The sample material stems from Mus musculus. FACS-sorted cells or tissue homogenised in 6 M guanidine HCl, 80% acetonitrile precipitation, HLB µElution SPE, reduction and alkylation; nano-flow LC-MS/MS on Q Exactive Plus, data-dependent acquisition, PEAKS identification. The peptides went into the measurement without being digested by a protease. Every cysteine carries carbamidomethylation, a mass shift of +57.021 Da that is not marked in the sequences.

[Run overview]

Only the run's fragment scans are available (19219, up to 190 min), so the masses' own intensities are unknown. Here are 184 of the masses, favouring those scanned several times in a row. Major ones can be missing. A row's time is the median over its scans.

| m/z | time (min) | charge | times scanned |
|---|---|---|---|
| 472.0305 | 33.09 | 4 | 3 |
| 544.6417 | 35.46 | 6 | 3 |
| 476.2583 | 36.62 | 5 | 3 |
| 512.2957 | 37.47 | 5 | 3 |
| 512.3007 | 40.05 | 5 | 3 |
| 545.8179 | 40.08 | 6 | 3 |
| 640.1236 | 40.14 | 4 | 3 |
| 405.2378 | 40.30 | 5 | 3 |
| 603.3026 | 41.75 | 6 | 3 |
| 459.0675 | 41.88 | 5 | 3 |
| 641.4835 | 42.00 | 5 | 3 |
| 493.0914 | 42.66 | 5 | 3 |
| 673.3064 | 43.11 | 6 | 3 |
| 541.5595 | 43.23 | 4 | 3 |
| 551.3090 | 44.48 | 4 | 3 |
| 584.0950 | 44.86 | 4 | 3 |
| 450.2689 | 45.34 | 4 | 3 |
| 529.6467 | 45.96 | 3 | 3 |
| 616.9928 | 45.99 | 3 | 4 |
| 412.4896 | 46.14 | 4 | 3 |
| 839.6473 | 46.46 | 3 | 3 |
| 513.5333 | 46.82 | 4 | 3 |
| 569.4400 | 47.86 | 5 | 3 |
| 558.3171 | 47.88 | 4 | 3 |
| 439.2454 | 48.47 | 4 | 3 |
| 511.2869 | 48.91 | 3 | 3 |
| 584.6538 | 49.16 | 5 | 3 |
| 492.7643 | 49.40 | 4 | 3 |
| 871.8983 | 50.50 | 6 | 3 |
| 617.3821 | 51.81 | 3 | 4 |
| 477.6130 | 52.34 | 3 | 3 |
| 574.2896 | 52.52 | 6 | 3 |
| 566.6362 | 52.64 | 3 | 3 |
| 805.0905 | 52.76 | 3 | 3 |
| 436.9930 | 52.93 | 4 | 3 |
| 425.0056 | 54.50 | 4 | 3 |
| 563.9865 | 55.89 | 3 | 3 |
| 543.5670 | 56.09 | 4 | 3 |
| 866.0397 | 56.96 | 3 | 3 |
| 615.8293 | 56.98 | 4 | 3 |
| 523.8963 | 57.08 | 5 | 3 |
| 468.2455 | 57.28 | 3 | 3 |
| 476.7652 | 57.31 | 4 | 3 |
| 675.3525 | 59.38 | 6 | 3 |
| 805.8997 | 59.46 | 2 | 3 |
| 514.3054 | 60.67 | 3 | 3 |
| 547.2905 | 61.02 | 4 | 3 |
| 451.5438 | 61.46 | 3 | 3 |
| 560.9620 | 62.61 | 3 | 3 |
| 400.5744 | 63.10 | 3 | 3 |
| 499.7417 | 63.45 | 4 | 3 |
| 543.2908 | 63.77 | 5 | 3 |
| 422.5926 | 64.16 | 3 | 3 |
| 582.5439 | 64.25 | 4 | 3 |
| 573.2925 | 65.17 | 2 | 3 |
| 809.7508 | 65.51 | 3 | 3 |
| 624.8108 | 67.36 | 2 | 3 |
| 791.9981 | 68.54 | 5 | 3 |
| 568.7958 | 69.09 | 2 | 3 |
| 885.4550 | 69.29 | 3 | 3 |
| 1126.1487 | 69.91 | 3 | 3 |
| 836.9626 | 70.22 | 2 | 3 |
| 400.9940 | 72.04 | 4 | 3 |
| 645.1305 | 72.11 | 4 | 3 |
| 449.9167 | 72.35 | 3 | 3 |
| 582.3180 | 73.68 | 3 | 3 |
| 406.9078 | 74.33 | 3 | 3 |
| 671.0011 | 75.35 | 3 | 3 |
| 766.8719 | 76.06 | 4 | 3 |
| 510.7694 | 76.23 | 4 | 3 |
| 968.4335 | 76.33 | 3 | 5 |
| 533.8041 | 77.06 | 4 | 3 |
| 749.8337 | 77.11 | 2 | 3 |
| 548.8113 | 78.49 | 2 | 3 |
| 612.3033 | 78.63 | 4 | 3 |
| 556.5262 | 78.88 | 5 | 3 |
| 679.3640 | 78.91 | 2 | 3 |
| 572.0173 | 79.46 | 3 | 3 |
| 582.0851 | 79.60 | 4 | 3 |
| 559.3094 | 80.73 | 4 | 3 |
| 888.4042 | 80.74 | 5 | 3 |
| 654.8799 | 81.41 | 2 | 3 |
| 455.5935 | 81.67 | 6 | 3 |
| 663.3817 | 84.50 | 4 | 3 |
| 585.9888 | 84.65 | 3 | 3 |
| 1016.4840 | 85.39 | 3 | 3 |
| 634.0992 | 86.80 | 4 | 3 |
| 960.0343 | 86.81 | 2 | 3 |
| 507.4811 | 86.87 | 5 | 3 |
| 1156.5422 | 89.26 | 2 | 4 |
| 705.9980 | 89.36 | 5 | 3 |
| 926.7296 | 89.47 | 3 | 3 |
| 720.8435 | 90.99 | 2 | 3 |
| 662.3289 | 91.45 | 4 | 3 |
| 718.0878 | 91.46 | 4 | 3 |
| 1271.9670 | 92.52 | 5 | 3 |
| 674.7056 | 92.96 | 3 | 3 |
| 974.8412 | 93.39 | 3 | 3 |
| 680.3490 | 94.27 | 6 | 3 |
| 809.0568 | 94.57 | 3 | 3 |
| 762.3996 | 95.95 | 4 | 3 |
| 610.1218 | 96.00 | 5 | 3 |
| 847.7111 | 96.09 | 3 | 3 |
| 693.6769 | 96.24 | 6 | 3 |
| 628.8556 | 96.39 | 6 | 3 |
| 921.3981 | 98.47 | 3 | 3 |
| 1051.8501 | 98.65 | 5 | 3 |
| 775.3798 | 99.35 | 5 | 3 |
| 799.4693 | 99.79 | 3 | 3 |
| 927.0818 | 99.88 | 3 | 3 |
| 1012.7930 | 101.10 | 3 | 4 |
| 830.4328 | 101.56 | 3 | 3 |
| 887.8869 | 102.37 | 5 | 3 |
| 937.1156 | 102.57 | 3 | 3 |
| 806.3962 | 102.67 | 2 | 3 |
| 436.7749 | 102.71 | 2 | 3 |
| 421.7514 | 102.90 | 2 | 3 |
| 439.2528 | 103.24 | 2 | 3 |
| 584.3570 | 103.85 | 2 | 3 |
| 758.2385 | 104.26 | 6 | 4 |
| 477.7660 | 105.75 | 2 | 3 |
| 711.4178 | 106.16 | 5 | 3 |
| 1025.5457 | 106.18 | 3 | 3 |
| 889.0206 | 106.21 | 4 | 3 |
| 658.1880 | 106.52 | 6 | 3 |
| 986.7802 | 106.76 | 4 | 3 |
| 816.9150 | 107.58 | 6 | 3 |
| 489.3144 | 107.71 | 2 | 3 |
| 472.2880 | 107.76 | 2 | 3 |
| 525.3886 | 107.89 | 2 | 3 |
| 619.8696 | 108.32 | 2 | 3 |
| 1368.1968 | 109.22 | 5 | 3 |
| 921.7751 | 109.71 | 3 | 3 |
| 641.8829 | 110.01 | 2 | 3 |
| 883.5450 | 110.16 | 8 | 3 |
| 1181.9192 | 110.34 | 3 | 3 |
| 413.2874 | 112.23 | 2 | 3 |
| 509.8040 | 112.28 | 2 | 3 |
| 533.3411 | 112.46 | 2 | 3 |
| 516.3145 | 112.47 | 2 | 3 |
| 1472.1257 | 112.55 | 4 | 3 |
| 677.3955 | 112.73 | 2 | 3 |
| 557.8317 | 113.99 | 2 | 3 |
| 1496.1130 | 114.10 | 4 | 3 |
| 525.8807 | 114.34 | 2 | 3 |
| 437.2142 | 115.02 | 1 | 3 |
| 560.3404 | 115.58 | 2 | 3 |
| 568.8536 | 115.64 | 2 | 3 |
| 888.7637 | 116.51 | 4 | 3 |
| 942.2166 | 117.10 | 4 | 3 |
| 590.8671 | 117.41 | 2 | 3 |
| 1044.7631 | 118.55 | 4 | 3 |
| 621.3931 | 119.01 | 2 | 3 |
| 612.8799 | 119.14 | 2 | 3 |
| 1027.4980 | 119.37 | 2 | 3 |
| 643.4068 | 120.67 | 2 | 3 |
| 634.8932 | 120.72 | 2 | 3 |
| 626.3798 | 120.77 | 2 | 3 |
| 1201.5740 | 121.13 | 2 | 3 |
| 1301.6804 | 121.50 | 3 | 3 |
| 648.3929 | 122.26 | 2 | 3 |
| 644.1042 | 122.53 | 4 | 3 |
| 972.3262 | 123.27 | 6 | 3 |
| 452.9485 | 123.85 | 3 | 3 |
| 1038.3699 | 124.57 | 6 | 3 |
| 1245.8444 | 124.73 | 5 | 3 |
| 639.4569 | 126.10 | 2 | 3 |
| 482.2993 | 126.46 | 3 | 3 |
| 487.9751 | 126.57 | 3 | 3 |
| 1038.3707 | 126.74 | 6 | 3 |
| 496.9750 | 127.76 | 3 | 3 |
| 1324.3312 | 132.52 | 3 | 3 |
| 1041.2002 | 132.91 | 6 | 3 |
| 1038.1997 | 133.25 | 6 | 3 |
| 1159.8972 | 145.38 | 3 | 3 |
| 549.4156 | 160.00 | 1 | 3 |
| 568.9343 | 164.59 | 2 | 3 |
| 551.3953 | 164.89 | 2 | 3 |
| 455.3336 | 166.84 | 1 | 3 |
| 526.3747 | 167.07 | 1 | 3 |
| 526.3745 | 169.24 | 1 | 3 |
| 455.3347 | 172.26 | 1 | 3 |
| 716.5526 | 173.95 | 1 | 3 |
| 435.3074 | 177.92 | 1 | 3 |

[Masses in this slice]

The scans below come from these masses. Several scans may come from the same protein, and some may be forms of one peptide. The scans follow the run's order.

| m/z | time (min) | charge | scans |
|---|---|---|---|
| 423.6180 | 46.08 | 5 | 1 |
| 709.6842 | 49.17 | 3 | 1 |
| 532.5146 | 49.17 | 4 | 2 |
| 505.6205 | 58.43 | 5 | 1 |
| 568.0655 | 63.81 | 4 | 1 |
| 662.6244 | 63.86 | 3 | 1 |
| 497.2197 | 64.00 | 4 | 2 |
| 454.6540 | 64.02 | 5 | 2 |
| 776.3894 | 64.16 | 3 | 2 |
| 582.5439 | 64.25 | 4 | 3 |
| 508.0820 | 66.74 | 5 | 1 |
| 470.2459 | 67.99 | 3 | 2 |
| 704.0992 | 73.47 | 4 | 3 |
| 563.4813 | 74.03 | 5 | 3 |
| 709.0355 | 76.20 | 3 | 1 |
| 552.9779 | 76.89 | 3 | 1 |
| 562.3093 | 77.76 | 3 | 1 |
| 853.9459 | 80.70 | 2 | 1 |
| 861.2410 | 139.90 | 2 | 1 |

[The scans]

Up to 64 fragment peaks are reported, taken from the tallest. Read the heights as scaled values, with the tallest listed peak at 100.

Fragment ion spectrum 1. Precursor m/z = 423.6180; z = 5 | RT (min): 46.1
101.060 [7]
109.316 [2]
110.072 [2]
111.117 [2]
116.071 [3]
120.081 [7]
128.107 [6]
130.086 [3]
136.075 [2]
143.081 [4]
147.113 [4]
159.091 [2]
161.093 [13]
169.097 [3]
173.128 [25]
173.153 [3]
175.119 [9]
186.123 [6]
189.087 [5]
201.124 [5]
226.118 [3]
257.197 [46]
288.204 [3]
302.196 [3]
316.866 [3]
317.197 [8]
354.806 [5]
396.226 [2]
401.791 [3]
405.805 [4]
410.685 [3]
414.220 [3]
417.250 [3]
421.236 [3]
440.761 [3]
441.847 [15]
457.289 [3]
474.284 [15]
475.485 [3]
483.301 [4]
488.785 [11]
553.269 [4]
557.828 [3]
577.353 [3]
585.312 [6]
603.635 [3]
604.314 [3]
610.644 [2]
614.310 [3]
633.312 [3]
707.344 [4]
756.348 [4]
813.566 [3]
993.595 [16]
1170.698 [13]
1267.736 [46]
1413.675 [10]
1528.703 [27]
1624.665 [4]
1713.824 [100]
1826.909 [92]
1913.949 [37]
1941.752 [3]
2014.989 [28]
Interpreted peaks: 147.113 y1; 614.310 y9^2; 1413.675 y10; 707.344 y10^2; 1528.703 y11; 1713.824 y13; 1826.909 y14; 1913.949 y15; 2014.989 y16; 201.124 b2; 130.086 y1-NH3; 410.685 y6-NH3^2; 756.348 y11-NH3^2; 173.128 a2; 161.093 int TS-CO; 186.123 int GK; 189.087 int TS; 110.072 imm(H); 159.091 imm(W)
Best hit: VTSLGKDWHRPCLKCEK
Probability correct: 0.99

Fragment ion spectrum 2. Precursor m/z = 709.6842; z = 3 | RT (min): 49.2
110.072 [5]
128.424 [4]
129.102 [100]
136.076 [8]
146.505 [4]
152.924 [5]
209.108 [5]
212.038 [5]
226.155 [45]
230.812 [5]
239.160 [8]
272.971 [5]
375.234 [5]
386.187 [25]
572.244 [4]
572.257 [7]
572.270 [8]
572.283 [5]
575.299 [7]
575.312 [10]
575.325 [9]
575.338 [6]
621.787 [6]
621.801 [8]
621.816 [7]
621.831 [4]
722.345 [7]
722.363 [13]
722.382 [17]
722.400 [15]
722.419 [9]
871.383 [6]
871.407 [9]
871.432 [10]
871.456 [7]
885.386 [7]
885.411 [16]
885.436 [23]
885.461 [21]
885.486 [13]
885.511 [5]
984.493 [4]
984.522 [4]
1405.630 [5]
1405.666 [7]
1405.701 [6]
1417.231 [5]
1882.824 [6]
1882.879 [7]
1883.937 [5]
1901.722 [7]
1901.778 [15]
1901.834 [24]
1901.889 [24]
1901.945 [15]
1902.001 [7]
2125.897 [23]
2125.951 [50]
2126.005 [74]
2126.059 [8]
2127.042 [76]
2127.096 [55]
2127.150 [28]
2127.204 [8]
Interpreted peaks: 375.234 y3; 575.312 y5; 722.382 y6; 885.436 y7; 984.522 y8; 871.432 y14^2; 1901.889 y15; 226.155 b2; 386.187 b3; 572.270 b9^2; 621.801 b10^2; 1405.666 b11; 2127.042 precursor; 136.076 imm(Y)
Best hit: PKCPKCDKEVYFAERVT
Probability correct: 0.90

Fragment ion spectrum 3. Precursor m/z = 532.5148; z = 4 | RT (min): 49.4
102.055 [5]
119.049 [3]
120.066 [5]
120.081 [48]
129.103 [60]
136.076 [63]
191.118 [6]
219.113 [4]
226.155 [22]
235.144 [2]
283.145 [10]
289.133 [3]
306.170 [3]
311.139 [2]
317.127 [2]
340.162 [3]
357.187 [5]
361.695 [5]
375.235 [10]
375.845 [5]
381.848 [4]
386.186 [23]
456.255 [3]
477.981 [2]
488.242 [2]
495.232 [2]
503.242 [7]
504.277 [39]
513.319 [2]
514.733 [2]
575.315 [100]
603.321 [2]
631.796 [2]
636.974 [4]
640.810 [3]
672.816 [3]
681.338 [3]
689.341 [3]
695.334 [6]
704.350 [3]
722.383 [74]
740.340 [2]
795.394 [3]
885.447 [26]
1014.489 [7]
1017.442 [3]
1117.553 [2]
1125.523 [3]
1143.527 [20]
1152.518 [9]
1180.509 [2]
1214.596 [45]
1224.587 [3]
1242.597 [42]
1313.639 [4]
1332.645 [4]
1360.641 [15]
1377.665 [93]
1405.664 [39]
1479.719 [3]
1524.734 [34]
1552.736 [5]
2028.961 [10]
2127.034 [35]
The same neutral mass as scan 2, at another charge and at about the same time. Shared peaks include that scan's b2, b3, b11, y3, y5, y6 and y7.
Interpreted peaks: 120.066 y1; 375.235 y3; 504.277 y4; 575.315 y5; 722.383 y6; 361.695 y6^2; 885.447 y7; 226.155 b2; 386.186 b3; 306.170 b5^2; 1014.489 b8; 1143.527 b9; 381.848 b9^3; 1242.597 b10; 1405.664 b11; 1552.736 b12; 636.974 b15^3; 102.055 y1-H2O; 1125.523 b9-H2O; 1224.587 b10-H2O; 1214.596 a10; 1377.665 a11; 1524.734 a12; 2127.034 precursor; 191.118 int FA-CO; 219.113 int FA; 283.145 int YF-CO; 289.133 int KC; 311.139 int YF; 357.187 int AER; 456.255 int AERV; 120.081 imm(F); 136.076 imm(Y)
Best hit: PKCPKCDKEVYFAERVT
Probability correct: 0.98

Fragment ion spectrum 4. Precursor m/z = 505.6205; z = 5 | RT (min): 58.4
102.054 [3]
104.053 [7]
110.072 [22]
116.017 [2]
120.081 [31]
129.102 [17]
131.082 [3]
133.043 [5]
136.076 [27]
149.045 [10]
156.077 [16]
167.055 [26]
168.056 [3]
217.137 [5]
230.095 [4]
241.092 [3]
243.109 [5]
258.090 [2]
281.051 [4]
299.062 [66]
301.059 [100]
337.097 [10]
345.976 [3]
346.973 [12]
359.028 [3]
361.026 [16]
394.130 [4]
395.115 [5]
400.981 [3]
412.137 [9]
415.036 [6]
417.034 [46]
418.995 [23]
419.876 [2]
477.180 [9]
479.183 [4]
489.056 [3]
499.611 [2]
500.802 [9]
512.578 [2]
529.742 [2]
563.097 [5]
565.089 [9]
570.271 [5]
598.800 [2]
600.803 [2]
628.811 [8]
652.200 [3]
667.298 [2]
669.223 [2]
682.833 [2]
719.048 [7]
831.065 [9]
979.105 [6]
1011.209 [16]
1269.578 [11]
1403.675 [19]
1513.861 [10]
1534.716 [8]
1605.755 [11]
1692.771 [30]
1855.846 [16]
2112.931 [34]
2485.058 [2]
Interpreted peaks: 156.077 y1; 243.109 y2; 628.811 y13^2; 1403.675 y14; 1534.716 y15; 1605.755 y16; 1692.771 y17; 1855.846 y18; 2112.931 y20; 412.137 b3; 669.223 b5; 394.130 b3-H2O; 395.115 b3-NH3; 652.200 b5-NH3; 133.043 a1; 102.054 imm(E); 104.053 imm(M); 110.072 imm(H); 120.081 imm(F); 136.076 imm(Y)
Best hit: CNHPCYSAMFGPKGFGRGGAESH
Probability correct: 0.90

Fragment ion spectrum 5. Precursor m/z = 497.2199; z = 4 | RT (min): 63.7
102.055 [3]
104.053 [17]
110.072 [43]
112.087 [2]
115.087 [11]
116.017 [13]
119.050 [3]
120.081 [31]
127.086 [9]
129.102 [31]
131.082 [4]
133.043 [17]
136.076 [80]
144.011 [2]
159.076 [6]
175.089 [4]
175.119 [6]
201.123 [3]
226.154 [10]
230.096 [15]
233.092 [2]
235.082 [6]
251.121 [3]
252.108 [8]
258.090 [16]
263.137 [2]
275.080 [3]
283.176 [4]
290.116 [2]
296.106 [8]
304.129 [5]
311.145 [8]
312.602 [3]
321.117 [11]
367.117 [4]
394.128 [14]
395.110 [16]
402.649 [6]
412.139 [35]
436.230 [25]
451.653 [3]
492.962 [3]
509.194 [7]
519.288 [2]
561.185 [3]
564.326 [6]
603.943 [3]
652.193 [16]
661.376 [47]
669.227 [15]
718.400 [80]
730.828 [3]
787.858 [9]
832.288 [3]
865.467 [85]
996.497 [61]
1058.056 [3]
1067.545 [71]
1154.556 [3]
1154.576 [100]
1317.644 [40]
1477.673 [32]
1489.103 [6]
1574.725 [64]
Compared with scan 4, this peptide measures about 538.22 Da lighter. Recurring here: that scan's b3 and b5. Moved by the same mass: that scan's y14 to 865.467 (y8 here), y15 to 996.497 (y9 here), y16 to 1067.545 (y10 here), y17 to 1154.576 (y11 here), y18 to 1317.644 (y12 here).
Interpreted peaks: 175.119 y1; 436.230 y4; 564.326 y5; 661.376 y6; 718.400 y7; 865.467 y8; 996.497 y9; 1067.545 y10; 1154.576 y11; 1317.644 y12; 1477.673 y13; 1574.725 y14; 787.858 y14^2; 275.080 b2; 412.139 b3; 509.194 b4; 669.227 b5; 832.288 b6; 730.828 y13-NH3^2; 394.128 b3-H2O; 395.110 b3-NH3; 652.193 b5-NH3; 451.653 b7-NH3^2; 133.043 a1; 492.962 precursor-NH3^4; 131.082 int SA-CO; 159.076 int SA; 226.154 int PK; 230.096 int PC-CO; 252.108 int NH; 258.090 int PC; 283.176 int GPK; 290.116 int SAM; 104.053 imm(M); 110.072 imm(H); 112.087 imm(R-NH3); 120.081 imm(F); 136.076 imm(Y)
Best hit: CNHPCYSAMFGPKGFGR
Probability correct: 0.99

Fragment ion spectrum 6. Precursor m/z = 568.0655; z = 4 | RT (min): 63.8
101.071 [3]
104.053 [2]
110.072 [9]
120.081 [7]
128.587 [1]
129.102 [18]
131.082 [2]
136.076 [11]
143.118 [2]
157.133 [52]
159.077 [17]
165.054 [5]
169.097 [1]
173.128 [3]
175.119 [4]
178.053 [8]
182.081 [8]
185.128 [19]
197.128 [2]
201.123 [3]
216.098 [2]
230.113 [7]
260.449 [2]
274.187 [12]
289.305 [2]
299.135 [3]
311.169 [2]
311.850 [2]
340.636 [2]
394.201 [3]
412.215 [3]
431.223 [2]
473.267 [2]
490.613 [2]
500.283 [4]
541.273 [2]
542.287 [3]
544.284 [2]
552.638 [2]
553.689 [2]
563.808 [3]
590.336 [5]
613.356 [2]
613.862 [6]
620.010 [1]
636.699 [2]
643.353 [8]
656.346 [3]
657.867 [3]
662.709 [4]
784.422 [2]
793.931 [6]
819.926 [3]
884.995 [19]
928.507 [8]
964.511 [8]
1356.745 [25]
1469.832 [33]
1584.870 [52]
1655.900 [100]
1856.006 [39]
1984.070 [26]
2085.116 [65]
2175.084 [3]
Interpreted peaks: 175.119 y1; 274.187 y2; 500.283 y4; 613.356 y10^2; 1356.745 y11; 1469.832 y12; 490.613 y12^3; 1584.870 y13; 1655.900 y14; 552.638 y14^3; 884.995 y15^2; 590.336 y15^3; 1856.006 y16; 928.507 y16^2; 1984.070 y18; 2085.116 y19; 185.128 b2; 784.422 y13-NH3^2; 819.926 y14-NH3^2; 157.133 a2; 563.808 precursor-NH3^4; 131.082 int TG-CO; 159.077 int TG; 173.128 int SL-CO; 201.123 int SL; 216.098 int GAS; 230.113 int TGA; 101.071 imm(Q); 104.053 imm(M)
Best hit: AITGASLADIMAKRNQKPEVR
Probability correct: 0.99

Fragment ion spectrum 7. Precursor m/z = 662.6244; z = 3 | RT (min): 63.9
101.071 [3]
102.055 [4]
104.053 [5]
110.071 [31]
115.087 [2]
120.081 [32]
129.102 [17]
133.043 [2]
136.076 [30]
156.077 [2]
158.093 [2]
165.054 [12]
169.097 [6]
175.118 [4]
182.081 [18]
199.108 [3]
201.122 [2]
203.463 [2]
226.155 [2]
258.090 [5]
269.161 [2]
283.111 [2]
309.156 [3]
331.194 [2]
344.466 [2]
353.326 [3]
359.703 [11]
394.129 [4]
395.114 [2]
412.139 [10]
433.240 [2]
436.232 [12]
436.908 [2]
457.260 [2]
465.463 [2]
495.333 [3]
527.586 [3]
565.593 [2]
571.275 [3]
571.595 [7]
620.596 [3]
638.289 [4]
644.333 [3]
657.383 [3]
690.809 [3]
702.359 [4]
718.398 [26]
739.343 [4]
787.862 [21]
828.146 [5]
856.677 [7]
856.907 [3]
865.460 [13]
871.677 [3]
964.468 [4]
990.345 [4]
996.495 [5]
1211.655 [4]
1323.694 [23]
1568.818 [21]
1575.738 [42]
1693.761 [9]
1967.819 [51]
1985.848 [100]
The same neutral mass as scan 5, in a different charge state and at about the same time. Recurring here: that scan's b3, y1, y4, y7, y8, y9 and y14^2.
Interpreted peaks: 175.118 y1; 436.232 y4; 331.194 y6^2; 718.398 y7; 359.703 y7^2; 865.460 y8; 433.240 y8^2; 996.495 y9; 739.343 y13^2; 787.862 y14^2; 412.139 b3; 990.345 b8; 158.093 y1-NH3; 1693.761 y15-H2O; 394.129 b3-H2O; 395.114 b3-NH3; 133.043 a1; 1985.848 precursor; 104.053 imm(M); 110.071 imm(H); 120.081 imm(F); 136.076 imm(Y)
Best hit: CNHPCYSAMFGPKGFGR
Probability correct: 0.99

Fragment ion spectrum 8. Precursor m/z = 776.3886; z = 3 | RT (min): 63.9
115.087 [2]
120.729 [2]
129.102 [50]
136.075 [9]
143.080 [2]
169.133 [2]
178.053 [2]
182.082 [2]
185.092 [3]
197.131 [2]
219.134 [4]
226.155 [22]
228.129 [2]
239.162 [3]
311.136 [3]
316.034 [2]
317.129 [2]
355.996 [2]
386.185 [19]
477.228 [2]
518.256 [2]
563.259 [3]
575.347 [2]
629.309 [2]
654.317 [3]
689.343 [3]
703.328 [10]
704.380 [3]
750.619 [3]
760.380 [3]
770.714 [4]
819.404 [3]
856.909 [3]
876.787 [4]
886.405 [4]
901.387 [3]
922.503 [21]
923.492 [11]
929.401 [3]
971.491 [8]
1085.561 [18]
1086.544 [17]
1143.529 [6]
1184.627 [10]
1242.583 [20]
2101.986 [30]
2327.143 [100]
Compared with scan 2, the neutral mass is about 200.11 Da heavier. Shared peaks include scan 2's b2 and b3. Shifted by that mass, divided by the ion's charge: scan 2's y3 to 575.347 (y5 here), y6 to 922.503 (y8 here), y7 to 1085.561 (y9 here), y8 to 1184.627 (y10 here), y14^2 to 971.491 (y16^2 here).
Interpreted peaks: 219.134 y2; 575.347 y5; 922.503 y8; 1085.561 y9; 1184.627 y10; 971.491 y16^2; 2101.986 y17; 226.155 b2; 386.185 b3; 1143.529 b9; 1242.583 b10; 703.328 b11^2; 563.259 b9-H2O^2; 770.714 precursor-NH3^3; 2327.143 precursor; 311.136 int YF; 629.309 int PKCDK; 136.075 imm(Y)
Best hit: PKCPKCDKEVYFAERVTSL
Probability correct: 0.90

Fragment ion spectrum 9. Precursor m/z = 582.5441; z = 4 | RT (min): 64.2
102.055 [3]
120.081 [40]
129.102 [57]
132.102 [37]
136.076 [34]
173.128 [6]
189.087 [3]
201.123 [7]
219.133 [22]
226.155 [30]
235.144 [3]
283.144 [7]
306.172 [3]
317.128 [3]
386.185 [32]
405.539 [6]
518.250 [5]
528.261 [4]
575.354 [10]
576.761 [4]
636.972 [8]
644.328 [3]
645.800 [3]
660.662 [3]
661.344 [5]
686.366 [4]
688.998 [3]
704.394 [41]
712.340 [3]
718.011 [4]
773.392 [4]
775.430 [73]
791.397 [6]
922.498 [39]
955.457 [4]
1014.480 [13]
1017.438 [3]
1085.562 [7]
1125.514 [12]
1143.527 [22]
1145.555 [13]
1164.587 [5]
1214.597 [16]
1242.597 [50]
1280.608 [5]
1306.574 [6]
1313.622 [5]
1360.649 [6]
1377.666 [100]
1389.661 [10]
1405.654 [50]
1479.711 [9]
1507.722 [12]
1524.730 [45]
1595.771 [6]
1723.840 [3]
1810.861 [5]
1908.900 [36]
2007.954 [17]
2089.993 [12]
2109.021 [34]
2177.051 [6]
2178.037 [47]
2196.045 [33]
Same neutral mass as scan 8, in a different charge state and at about the same time. Shared peaks include scan 8's b2, b3, b9, b10, y2, y5, y8 and y9.
Interpreted peaks: 132.102 y1; 219.133 y2; 575.354 y5; 704.394 y6; 775.430 y7; 922.498 y8; 1085.562 y9; 226.155 b2; 386.185 b3; 306.172 b5^2; 1014.480 b8; 1143.527 b9; 1242.597 b10; 1405.654 b11; 518.250 b12^3; 1908.900 b15; 636.972 b15^3; 2007.954 b16; 2109.021 b17; 2196.045 b18; 201.123 y2-H2O; 1125.514 b9-H2O; 2178.037 b18-H2O; 1214.597 a10; 1377.666 a11; 189.087 int TS; 102.055 imm(E); 120.081 imm(F); 136.076 imm(Y)
Best hit: PKCPKCDKEVYFAERVTSL
Probability correct: 0.95

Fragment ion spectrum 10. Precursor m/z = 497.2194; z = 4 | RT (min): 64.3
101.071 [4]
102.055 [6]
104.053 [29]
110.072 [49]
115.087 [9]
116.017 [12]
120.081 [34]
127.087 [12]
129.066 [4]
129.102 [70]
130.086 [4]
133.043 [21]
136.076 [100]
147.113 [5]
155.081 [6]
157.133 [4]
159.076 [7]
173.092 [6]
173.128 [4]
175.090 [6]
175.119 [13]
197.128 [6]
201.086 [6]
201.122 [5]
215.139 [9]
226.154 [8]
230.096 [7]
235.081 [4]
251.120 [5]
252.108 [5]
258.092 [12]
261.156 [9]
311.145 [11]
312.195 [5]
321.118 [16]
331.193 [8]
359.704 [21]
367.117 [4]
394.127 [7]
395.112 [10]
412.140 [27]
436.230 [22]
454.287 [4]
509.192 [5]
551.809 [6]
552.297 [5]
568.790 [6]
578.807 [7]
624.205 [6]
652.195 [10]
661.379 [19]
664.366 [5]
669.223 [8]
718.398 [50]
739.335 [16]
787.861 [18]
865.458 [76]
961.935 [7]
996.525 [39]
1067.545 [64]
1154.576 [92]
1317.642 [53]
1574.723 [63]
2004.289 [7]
The same precursor as scan 5. Recurring here: scan 5's y4, y6, y7, y10, y11, y12, y14 and y14^2.
Interpreted peaks: 175.119 y1; 436.230 y4; 661.379 y6; 331.193 y6^2; 718.398 y7; 359.704 y7^2; 1067.545 y10; 1154.576 y11; 1317.642 y12; 739.335 y13^2; 1574.723 y14; 787.861 y14^2; 412.140 b3; 509.192 b4; 669.223 b5; 568.790 y11-H2O^2; 394.127 b3-H2O; 395.112 b3-NH3; 652.195 b5-NH3; 133.043 a1; 127.087 int GP-CO; 155.081 int GP; 159.076 int SA; 226.154 int PK; 230.096 int PC-CO; 252.108 int NH; 258.092 int PC; 104.053 imm(M); 110.072 imm(H); 120.081 imm(F); 136.076 imm(Y)
Best hit: CNHPCYSAMFGPKGFGR
Probability correct: 0.99

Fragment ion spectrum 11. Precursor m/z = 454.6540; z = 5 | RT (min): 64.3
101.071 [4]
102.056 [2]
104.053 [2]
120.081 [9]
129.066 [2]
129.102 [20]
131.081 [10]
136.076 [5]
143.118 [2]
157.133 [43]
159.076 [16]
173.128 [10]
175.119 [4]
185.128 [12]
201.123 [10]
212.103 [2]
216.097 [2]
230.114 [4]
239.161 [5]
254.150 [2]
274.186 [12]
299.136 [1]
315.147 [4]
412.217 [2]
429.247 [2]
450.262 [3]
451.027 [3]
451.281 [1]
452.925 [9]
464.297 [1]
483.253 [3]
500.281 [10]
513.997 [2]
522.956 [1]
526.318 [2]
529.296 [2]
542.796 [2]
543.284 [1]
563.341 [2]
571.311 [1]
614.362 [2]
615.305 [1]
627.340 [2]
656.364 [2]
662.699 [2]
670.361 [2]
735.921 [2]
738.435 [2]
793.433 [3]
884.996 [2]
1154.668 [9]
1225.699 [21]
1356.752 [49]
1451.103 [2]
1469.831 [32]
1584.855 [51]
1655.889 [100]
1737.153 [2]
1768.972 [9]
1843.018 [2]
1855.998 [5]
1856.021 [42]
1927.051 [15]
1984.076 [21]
The same neutral mass as scan 6, at another charge and at about the same time. Recurring here: scan 6's y4, y11, y12, y13, y14, y15^2, y16 and y18.
Interpreted peaks: 175.119 y1; 274.186 y2; 500.281 y4; 1154.668 y9; 1225.699 y10; 1356.752 y11; 452.925 y11^3; 1469.831 y12; 1584.855 y13; 1655.889 y14; 1768.972 y15; 884.996 y15^2; 1856.021 y16; 1927.051 y17; 1984.076 y18; 185.128 b2; 738.435 y6-H2O; 670.361 y11-NH3^2; 483.253 b6-H2O; 157.133 a2; 129.066 int GA; 131.081 int TG-CO; 159.076 int TG; 173.128 int SL-CO; 201.123 int SL; 212.103 int TGA-H2O; 216.097 int GAS; 230.114 int TGA; 101.071 imm(Q); 102.056 imm(E); 104.053 imm(M)
Best hit: AITGASLADIMAKRNQKPEVR
Probability correct: 0.99

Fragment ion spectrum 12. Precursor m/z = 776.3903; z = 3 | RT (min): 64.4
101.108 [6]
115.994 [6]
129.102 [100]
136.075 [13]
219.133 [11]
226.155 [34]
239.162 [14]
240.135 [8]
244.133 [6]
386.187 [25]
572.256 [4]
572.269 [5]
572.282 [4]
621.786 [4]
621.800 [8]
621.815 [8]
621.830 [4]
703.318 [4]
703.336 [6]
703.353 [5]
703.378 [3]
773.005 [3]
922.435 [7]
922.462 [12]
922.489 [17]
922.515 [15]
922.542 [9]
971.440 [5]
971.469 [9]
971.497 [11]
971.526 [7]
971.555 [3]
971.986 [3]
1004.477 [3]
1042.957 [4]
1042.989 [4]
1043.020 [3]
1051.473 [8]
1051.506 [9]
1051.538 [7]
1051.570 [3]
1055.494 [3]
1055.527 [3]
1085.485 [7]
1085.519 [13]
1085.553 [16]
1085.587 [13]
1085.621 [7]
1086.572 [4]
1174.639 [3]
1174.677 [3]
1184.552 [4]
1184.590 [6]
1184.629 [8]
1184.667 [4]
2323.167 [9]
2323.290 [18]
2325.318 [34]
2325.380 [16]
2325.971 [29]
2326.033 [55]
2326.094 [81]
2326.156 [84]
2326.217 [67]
The same neutral mass as scan 9, at another charge and at about the same time. Recurring here: scan 9's b2, b3, y2, y8 and y9.
Interpreted peaks: 219.133 y2; 922.489 y8; 1085.553 y9; 1184.629 y10; 971.497 y16^2; 1051.506 y17^2; 226.155 b2; 386.187 b3; 572.269 b9^2; 621.800 b10^2; 703.336 b11^2; 1004.477 b16^2; 1042.989 y17-NH3^2; 101.108 imm(K); 136.075 imm(Y)
Best hit: PKCPKCDKEVYFAERVTSL
Probability correct: 0.90

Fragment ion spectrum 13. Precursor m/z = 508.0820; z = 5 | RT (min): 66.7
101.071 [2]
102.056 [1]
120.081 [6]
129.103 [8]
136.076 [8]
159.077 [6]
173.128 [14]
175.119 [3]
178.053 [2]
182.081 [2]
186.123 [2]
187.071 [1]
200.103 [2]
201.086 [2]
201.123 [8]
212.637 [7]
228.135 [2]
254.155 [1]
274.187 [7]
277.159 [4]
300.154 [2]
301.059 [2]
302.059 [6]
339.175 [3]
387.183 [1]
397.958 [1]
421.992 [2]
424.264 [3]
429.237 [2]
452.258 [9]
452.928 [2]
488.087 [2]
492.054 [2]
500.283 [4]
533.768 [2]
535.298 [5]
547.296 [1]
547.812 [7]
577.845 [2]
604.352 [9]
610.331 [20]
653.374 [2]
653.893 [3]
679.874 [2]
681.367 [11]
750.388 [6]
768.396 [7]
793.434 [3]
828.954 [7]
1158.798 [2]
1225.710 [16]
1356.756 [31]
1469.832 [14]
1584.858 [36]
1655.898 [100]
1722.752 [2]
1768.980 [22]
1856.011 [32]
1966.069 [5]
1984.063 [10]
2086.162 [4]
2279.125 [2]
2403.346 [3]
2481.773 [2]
Compared with scan 11, this peptide measures about 267.14 Da heavier. Shared peaks include that scan's y11, y11^3, y12, y13, y14, y15, y16 and y18. Shifted by that mass: scan 11's b2 to 452.258 (b4 here).
Interpreted peaks: 175.119 y1; 274.187 y2; 500.283 y4; 577.845 y9^2; 1225.710 y10; 1356.756 y11; 452.928 y11^3; 1469.832 y12; 1584.858 y13; 1655.898 y14; 1768.980 y15; 1856.011 y16; 1984.063 y18; 339.175 b3; 452.258 b4; 277.159 b5^2; 610.331 b6; 681.367 b7; 768.396 b8; 604.352 y10-H2O^2; 1966.069 y18-H2O; 535.298 b5-H2O; 750.388 b8-H2O; 424.264 a4; 653.374 a7; 159.077 int TG; 173.128 int SL-CO; 187.071 int AD; 201.123 int SL; 300.154 int LAD; 101.071 imm(Q); 102.056 imm(E)
Best hit: [-17.0265]-QRAITGASLADIMAKRNQKPEVR
Probability correct: 0.99

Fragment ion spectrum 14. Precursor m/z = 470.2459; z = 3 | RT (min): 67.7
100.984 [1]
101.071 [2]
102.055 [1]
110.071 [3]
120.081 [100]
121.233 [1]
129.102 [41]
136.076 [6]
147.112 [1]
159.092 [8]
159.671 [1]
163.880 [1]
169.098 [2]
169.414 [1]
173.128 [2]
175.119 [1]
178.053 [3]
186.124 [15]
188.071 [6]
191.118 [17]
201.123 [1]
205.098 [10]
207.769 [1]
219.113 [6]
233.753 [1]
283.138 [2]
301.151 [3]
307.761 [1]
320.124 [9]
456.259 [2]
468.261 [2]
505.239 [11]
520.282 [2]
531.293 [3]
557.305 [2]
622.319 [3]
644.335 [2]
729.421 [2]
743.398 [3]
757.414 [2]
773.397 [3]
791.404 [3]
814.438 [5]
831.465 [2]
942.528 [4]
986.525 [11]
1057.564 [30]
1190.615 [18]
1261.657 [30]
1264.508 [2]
Interpreted peaks: 205.098 y1; 320.124 y2; 505.239 y4; 531.293 y9^2; 1190.615 y10; 1261.657 y11; 219.113 b2; 791.404 b7; 301.151 y5-NH3^2; 622.319 y11-H2O^2; 773.397 b7-H2O; 191.118 a2; 173.128 int VT-CO; 186.124 int GK; 201.123 int VT; 456.259 int AERV; 102.055 imm(E); 120.081 imm(F); 159.092 imm(W)
Best hit: FAERVTSLGKDW
Probability correct: 0.99

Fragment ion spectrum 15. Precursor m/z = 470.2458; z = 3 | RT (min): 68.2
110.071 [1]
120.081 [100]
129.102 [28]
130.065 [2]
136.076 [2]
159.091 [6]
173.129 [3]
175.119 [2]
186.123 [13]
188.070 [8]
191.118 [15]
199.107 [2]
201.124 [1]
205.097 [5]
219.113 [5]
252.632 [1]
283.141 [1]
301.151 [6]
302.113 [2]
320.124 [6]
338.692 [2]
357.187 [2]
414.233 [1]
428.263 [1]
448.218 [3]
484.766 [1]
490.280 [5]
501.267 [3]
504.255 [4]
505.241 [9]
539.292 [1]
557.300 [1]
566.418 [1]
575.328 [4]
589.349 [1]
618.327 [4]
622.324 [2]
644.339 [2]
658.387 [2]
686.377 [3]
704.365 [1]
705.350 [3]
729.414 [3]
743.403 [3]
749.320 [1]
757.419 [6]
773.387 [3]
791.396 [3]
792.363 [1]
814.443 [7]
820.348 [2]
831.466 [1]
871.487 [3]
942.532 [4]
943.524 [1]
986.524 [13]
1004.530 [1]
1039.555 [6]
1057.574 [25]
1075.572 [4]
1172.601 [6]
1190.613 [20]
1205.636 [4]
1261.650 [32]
Same precursor as scan 14. Recurring here: that scan's b2, b7, y1, y2, y4, y10 and y11.
Interpreted peaks: 205.097 y1; 320.124 y2; 448.218 y3; 505.241 y4; 618.327 y5; 705.350 y6; 1190.613 y10; 1261.650 y11; 219.113 b2; 504.255 b4; 252.632 b4^2; 704.365 b6; 791.396 b7; 302.113 y2-H2O; 301.151 y5-NH3^2; 1172.601 y10-H2O; 622.324 y11-H2O^2; 773.387 b7-H2O; 191.118 a2; 173.129 int VT-CO; 186.123 int GK; 201.124 int VT; 357.187 int AER; 414.233 int LGKD; 120.081 imm(F); 159.091 imm(W)
Best hit: FAERVTSLGKDW
Probability correct: 0.99

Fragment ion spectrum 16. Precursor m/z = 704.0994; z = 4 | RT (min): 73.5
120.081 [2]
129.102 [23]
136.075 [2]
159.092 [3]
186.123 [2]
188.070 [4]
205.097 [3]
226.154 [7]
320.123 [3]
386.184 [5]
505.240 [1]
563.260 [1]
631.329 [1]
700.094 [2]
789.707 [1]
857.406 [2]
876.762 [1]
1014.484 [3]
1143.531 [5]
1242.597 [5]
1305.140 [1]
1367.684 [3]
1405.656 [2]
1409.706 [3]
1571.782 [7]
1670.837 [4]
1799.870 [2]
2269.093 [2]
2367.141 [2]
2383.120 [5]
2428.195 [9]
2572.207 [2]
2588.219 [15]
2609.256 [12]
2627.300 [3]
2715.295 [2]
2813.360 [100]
Relative to scan 12, the neutral mass is about 486.22 Da heavier. The peaks in common include that scan's b2 and b3. Moved by the same mass: that scan's y9 to 1571.782 (y13 here), y10 to 1670.837 (y14 here).
Interpreted peaks: 205.097 y1; 320.123 y2; 505.240 y4; 631.329 y11^2; 1571.782 y13; 1670.837 y14; 2428.195 y20; 2588.219 y21; 226.154 b2; 386.184 b3; 1014.484 b8; 1143.531 b9; 1242.597 b10; 1405.656 b11; 2609.256 b22; 1305.140 b22^2; 563.260 b9-H2O^2; 2813.360 precursor; 120.081 imm(F); 136.075 imm(Y); 159.092 imm(W)
Best hit: PKCPKCDKEVYFAERVTSLGKDW
Probability correct: 0.90

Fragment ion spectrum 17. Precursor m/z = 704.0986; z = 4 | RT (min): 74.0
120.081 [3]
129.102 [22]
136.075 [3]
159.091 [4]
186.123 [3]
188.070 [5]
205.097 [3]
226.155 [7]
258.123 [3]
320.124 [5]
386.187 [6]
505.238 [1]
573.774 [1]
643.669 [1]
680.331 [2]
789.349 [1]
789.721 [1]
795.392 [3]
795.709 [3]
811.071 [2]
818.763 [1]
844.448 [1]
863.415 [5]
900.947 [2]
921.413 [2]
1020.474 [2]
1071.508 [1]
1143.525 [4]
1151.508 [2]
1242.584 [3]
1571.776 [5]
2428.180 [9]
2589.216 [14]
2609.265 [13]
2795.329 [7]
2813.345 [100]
The same precursor as scan 16. Recurring here: that scan's b9, b10, b22, y1, y2, y4, y13 and y20.
Interpreted peaks: 205.097 y1; 320.124 y2; 505.238 y4; 1571.776 y13; 2428.180 y20; 863.415 y21^3; 226.155 b2; 386.187 b3; 1143.525 b9; 1242.584 b10; 2609.265 b22; 120.081 imm(F); 136.075 imm(Y); 159.091 imm(W)
Best hit: PKCPKCDKEVYFAERVTSLGKDW
Probability correct: 0.90

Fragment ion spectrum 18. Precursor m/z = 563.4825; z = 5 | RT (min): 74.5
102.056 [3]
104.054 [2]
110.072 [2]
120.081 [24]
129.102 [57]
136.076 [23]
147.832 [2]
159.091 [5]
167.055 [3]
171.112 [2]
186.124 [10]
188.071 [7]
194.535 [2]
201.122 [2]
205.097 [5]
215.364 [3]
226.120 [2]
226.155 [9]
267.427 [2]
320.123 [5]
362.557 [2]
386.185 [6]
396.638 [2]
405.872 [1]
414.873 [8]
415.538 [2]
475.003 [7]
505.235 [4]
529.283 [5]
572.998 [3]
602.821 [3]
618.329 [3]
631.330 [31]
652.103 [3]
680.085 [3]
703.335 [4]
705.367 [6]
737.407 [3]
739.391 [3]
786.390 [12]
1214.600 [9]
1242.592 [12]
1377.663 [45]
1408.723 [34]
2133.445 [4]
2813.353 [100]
The same neutral mass as scan 16, in a different charge state. Recurring here: scan 16's b2, b3, b10, y1, y2, y4 and y11^2.
Interpreted peaks: 205.097 y1; 320.123 y2; 505.235 y4; 618.329 y5; 705.367 y6; 631.330 y11^2; 1408.723 y12; 786.390 y13^2; 1214.600 y20^2; 226.155 b2; 386.185 b3; 1242.592 b10; 414.873 b10^3; 703.335 b11^2; 171.112 int LG; 186.124 int GK; 201.122 int VT; 102.056 imm(E); 120.081 imm(F); 136.076 imm(Y); 159.091 imm(W)
Best hit: PKCPKCDKEVYFAERVTSLGKDW
Probability correct: 0.90

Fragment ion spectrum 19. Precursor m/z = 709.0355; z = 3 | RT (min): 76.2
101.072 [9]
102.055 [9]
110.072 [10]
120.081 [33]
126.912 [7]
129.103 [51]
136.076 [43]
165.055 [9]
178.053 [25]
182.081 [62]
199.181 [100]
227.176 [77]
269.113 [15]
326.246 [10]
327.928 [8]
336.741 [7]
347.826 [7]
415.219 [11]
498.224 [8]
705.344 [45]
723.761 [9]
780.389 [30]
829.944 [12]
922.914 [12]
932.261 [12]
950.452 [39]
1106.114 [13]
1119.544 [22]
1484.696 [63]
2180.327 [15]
Interpreted peaks: 182.081 y1; 269.113 y2; 780.389 y7; 1484.696 y13; 227.176 b2; 326.246 b3; 199.181 a2; 415.219 int VVTD; 705.344 int PRADHQ; 101.072 imm(Q); 102.055 imm(E); 110.072 imm(H); 136.076 imm(Y)
Best hit: LLVVTDPRADHQPLTEASY
Probability correct: 0.90

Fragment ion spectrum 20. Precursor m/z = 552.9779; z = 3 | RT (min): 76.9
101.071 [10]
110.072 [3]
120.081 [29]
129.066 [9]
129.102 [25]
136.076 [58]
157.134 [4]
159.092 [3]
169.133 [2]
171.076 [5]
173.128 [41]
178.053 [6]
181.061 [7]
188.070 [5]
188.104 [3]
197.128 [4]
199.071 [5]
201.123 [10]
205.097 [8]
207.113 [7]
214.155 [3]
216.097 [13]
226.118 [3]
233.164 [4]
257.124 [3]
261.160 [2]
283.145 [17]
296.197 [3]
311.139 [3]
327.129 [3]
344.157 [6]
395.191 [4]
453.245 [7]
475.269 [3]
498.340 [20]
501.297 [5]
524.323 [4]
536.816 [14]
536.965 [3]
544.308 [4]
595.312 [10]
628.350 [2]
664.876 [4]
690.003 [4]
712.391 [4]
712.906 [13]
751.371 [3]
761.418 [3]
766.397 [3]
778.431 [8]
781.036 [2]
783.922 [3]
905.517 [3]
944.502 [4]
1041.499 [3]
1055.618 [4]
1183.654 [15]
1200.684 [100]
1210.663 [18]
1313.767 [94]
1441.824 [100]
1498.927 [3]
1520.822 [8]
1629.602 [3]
Interpreted peaks: 498.340 y4; 501.297 y8^2; 536.816 y9^2; 1200.684 y10; 1313.767 y11; 1441.824 y12; 778.431 y13^2; 216.097 b2; 344.157 b3; 1183.654 y10-NH3; 712.906 y12-NH3^2; 199.071 b2-NH3; 327.129 b3-NH3; 188.104 a2; 101.071 imm(Q); 120.081 imm(F)
Best hit: TNQIQAAFREPRLL
Probability correct: 0.99

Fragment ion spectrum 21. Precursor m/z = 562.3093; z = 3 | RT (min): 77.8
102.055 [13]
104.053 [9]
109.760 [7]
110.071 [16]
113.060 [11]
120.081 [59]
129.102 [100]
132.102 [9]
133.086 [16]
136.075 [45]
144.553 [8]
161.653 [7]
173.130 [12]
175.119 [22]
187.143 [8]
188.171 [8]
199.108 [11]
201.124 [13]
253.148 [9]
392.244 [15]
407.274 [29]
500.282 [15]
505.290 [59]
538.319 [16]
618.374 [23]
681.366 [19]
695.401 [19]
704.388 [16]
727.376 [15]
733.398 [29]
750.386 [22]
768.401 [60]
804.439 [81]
Against scan 13, this peptide measures about 851.47 Da lighter. The peaks in common include that scan's b7, b8 and y1. Shifted by that mass: scan 13's y11 to 505.290 (y4 here), y12 to 618.374 (y5 here), y13 to 733.398 (y6 here), y14 to 804.439 (y7 here).
Interpreted peaks: 175.119 y1; 505.290 y4; 253.148 y4^2; 618.374 y5; 733.398 y6; 804.439 y7; 681.366 b7; 768.401 b8; 750.386 b8-H2O; 173.130 int SL-CO; 201.124 int SL; 104.053 imm(M)
Best hit: [-17.0265]-QRAITGASLADIMAKR
Probability correct: 0.90

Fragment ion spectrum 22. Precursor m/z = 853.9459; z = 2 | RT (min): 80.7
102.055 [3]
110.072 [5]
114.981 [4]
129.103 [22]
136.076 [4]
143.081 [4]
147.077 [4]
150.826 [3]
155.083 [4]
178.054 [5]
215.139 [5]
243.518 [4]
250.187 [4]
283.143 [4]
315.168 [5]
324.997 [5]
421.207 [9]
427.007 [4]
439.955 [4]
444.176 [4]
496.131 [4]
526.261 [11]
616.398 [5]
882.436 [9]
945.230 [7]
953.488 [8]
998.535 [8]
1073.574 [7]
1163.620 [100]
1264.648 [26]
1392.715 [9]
Interpreted peaks: 421.207 y4; 882.436 y8; 953.488 y9; 1163.620 y11; 1264.648 y12; 1392.715 y14; 143.081 b2; 315.168 b4; 526.261 b7-H2O; 155.083 int PG
Best hit: AAATGATPIAGRFTPGTF
Probability correct: 0.90

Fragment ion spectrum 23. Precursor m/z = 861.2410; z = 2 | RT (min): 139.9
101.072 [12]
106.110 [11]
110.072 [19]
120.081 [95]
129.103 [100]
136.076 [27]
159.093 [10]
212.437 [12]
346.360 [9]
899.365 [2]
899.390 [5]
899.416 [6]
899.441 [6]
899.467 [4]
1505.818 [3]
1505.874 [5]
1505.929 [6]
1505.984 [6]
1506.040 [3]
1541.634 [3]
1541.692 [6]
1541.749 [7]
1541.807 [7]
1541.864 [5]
Interpreted peaks: no ion series assigned
Best hit: no confident match

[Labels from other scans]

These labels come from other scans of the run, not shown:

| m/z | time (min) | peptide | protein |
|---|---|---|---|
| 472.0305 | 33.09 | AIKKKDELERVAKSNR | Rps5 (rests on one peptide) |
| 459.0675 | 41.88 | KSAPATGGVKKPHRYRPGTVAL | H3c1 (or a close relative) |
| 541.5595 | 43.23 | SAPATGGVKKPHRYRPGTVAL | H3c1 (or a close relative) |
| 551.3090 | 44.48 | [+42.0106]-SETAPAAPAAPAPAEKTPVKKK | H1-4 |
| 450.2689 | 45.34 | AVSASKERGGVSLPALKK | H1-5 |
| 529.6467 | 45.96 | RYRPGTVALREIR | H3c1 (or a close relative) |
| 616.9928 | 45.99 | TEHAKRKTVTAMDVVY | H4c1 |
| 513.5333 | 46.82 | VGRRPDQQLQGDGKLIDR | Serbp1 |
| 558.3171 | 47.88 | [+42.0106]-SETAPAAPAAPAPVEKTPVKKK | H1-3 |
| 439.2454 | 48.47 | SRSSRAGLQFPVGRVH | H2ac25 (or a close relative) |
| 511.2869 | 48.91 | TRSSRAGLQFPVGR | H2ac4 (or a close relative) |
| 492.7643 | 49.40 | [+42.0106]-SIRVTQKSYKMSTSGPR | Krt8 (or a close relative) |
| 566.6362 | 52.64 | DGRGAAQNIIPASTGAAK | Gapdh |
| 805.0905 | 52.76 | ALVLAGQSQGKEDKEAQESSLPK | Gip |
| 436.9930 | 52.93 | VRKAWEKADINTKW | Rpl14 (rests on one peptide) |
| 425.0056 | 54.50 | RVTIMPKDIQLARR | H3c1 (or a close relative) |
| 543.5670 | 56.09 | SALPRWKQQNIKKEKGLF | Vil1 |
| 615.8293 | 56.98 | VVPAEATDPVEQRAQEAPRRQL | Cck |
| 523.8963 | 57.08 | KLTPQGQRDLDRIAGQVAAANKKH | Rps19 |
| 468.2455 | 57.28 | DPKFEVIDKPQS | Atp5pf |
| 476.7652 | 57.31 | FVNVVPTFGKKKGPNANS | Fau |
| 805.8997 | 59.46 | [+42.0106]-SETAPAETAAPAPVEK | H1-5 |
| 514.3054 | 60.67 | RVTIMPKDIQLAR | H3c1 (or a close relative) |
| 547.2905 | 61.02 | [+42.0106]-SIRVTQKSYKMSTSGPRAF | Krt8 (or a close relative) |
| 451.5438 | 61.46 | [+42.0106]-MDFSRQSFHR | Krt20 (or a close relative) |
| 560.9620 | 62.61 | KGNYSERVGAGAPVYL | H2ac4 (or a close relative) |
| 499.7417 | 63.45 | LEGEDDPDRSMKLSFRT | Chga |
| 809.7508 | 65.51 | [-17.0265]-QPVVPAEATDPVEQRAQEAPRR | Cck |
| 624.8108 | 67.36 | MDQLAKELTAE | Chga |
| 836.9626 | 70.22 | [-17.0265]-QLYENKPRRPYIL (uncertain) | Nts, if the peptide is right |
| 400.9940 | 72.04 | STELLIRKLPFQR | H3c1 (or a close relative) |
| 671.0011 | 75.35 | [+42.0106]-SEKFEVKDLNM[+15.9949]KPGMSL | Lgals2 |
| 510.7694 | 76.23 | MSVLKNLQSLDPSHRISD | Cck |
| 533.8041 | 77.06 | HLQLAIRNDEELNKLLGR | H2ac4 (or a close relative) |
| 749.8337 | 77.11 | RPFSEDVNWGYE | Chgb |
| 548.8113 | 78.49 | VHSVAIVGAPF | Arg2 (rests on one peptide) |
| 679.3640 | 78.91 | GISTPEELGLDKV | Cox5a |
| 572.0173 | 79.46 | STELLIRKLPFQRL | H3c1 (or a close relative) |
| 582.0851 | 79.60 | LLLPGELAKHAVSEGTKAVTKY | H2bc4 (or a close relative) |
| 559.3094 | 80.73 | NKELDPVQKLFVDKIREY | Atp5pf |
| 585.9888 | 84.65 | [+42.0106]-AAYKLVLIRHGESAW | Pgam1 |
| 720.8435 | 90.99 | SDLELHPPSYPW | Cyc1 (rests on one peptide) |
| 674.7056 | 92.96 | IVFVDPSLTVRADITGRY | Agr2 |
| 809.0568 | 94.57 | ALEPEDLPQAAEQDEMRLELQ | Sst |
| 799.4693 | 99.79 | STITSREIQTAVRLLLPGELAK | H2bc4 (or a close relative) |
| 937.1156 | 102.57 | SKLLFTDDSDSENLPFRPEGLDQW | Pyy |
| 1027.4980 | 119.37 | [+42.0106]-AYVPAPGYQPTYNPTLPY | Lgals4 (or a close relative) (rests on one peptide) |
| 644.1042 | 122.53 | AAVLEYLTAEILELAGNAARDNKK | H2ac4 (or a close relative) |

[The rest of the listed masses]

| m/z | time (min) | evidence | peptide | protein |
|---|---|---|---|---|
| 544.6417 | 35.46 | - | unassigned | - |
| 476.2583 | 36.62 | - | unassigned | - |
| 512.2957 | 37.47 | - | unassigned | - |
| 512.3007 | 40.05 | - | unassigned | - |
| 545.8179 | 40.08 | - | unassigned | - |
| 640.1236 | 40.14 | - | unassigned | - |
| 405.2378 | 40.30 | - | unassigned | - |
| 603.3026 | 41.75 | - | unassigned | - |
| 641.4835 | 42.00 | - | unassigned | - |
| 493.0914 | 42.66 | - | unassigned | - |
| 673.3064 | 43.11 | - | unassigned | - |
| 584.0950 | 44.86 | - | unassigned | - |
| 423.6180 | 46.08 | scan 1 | VTSLGKDWHRPCLKCEK | Crip1 |
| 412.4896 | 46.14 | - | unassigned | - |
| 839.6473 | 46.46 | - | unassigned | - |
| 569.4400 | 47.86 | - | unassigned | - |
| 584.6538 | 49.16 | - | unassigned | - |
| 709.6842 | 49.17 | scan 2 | PKCPKCDKEVYFAERVT | Crip1 |
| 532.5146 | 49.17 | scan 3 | PKCPKCDKEVYFAERVT | Crip1 |
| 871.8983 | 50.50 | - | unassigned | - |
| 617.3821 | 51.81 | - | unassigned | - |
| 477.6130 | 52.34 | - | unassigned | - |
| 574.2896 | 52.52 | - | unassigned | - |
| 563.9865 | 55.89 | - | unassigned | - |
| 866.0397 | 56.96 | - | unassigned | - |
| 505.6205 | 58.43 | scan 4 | CNHPCYSAMFGPKGFGRGGAESH | Crip1 |
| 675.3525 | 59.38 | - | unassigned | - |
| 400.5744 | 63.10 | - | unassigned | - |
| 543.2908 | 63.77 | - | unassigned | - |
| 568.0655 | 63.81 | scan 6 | AITGASLADIMAKRNQKPEVR | Rpl24 |
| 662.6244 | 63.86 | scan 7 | CNHPCYSAMFGPKGFGR | Crip1 |
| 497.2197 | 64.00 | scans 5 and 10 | CNHPCYSAMFGPKGFGR | Crip1 |
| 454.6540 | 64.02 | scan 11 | AITGASLADIMAKRNQKPEVR | Rpl24 |
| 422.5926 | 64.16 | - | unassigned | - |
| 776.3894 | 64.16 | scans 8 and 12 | PKCPKCDKEVYFAERVTSL | Crip1 |
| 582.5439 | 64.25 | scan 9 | PKCPKCDKEVYFAERVTSL | Crip1 |
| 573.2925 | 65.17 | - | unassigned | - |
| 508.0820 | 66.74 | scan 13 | [-17.0265]-QRAITGASLADIMAKRNQKPEVR | Rpl24 |
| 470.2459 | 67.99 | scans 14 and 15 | FAERVTSLGKDW | Crip1 |
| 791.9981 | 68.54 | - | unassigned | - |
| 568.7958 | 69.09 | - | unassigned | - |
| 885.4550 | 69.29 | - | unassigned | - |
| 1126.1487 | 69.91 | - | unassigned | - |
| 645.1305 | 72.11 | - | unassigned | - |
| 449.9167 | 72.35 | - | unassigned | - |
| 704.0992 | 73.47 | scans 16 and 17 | PKCPKCDKEVYFAERVTSLGKDW | Crip1 |
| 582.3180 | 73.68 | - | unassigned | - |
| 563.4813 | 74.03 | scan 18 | PKCPKCDKEVYFAERVTSLGKDW | Crip1 |
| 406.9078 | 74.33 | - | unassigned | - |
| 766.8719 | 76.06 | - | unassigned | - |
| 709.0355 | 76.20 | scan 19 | LLVVTDPRADHQPLTEASY | Rpsa |
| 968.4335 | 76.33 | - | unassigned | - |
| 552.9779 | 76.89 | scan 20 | TNQIQAAFREPRLL | Rpsa |
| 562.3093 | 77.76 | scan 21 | [-17.0265]-QRAITGASLADIMAKR | Rpl24 |
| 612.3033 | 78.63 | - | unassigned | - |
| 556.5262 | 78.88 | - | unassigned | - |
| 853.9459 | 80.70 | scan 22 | AAATGATPIAGRFTPGTF | Rpsa |
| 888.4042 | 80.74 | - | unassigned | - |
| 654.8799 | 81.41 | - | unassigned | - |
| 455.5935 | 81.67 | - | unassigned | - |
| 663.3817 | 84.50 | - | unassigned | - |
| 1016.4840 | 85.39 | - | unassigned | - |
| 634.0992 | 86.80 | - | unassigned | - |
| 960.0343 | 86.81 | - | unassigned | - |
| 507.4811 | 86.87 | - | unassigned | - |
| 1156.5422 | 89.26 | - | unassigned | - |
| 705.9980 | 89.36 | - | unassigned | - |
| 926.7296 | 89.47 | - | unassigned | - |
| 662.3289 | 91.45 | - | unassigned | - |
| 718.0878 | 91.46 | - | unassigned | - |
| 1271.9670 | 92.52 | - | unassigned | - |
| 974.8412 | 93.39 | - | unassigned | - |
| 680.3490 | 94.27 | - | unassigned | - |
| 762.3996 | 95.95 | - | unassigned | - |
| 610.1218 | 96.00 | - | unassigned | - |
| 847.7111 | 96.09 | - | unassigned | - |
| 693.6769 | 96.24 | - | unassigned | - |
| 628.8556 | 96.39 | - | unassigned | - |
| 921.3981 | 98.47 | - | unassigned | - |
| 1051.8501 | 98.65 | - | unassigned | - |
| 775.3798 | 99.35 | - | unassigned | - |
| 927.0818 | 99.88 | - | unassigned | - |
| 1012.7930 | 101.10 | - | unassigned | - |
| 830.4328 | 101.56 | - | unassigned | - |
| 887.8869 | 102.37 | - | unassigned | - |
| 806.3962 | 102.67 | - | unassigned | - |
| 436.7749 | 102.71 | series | probably a PEG-type polymer or detergent, in a series with steps of C2H4O | - |
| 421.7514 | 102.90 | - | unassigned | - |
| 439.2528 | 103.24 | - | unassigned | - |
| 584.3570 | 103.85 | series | probably a PEG-type polymer or detergent, in a series with steps of C2H4O | - |
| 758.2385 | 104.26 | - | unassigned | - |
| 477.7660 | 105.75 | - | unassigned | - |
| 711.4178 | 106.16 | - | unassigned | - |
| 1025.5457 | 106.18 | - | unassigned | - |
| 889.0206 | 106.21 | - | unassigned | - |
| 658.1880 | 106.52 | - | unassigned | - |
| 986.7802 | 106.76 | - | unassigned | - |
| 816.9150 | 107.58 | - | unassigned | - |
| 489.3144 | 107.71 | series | probably a PEG-type polymer or detergent, in a series with steps of C2H4O | - |
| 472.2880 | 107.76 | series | probably a PEG-type polymer or detergent, in a series with steps of C2H4O | - |
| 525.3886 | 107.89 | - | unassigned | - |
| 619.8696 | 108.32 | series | probably a PEG-type polymer or detergent, in a series with steps of C2H4O | - |
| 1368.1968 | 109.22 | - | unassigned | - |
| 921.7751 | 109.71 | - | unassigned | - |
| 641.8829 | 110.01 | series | probably a PEG-type polymer or detergent, in a series with steps of C2H4O | - |
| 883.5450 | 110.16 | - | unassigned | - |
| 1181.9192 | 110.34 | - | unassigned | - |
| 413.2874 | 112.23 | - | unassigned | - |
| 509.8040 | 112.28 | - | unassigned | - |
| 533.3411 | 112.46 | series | probably a PEG-type polymer or detergent, in a series with steps of C2H4O | - |
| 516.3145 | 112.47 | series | probably a PEG-type polymer or detergent, in a series with steps of C2H4O | - |
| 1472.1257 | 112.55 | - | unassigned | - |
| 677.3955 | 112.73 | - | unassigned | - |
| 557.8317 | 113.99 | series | probably a PEG-type polymer or detergent, in a series with steps of C2H4O | - |
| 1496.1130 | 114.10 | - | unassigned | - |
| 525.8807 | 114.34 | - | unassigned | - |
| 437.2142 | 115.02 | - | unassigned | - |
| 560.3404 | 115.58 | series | probably a PEG-type polymer or detergent, in a series with steps of C2H4O | - |
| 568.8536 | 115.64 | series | probably a PEG-type polymer or detergent, in a series with steps of C2H4O | - |
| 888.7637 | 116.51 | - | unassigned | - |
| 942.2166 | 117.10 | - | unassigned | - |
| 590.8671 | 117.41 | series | probably a PEG-type polymer or detergent, in a series with steps of C2H4O | - |
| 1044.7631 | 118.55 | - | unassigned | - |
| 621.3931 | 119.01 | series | probably a PEG-type polymer or detergent, in a series with steps of C2H4O | - |
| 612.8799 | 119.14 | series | probably a PEG-type polymer or detergent, in a series with steps of C2H4O | - |
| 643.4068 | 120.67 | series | probably a PEG-type polymer or detergent, in a series with steps of C2H4O | - |
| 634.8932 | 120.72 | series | probably a PEG-type polymer or detergent, in a series with steps of C2H4O | - |
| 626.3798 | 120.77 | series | probably a PEG-type polymer or detergent, in a series with steps of C2H4O | - |
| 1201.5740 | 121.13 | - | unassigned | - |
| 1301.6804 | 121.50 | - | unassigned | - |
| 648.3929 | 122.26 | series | probably a PEG-type polymer or detergent, in a series with steps of C2H4O | - |
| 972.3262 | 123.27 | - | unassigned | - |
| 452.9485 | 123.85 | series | probably a PEG-type polymer or detergent, in a series with steps of C2H4O | - |
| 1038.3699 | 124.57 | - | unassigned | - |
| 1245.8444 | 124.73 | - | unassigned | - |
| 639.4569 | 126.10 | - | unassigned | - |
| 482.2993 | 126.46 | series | probably a PEG-type polymer or detergent, in a series with steps of C2H4O | - |
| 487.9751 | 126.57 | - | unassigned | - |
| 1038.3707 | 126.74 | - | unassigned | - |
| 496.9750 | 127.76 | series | probably a PEG-type polymer or detergent, in a series with steps of C2H4O | - |
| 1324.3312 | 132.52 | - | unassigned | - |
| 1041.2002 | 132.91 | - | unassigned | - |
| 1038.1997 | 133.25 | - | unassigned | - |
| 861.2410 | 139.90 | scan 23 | unassigned | - |
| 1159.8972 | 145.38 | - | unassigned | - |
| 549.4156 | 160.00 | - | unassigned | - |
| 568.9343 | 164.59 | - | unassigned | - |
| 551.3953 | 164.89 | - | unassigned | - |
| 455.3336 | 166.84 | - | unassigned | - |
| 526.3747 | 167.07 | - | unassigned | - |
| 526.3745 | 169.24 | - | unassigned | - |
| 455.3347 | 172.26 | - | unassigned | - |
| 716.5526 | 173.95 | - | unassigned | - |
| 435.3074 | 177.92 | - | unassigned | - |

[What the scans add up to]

- Scans 1, 2, 3, 4, 5, 7, 8, 9, 10, 12, 14, 15, 16, 17 and 18: 7 peptides of Cysteine-rich protein 1 (Crip1, P63254). These scans cover residues 2-33 and 52-74 of its 77 residues.
- Scans 6, 11, 13 and 21: 3 peptides of Large ribosomal subunit protein eL24 (Rpl24, Q8BP67). These scans cover residues 79-101 of its 157 residues.
- Scans 19, 20 and 22: 3 peptides of Small ribosomal subunit protein uS2 (Rpsa, P14206). These scans cover residues 91-139 of its 295 residues.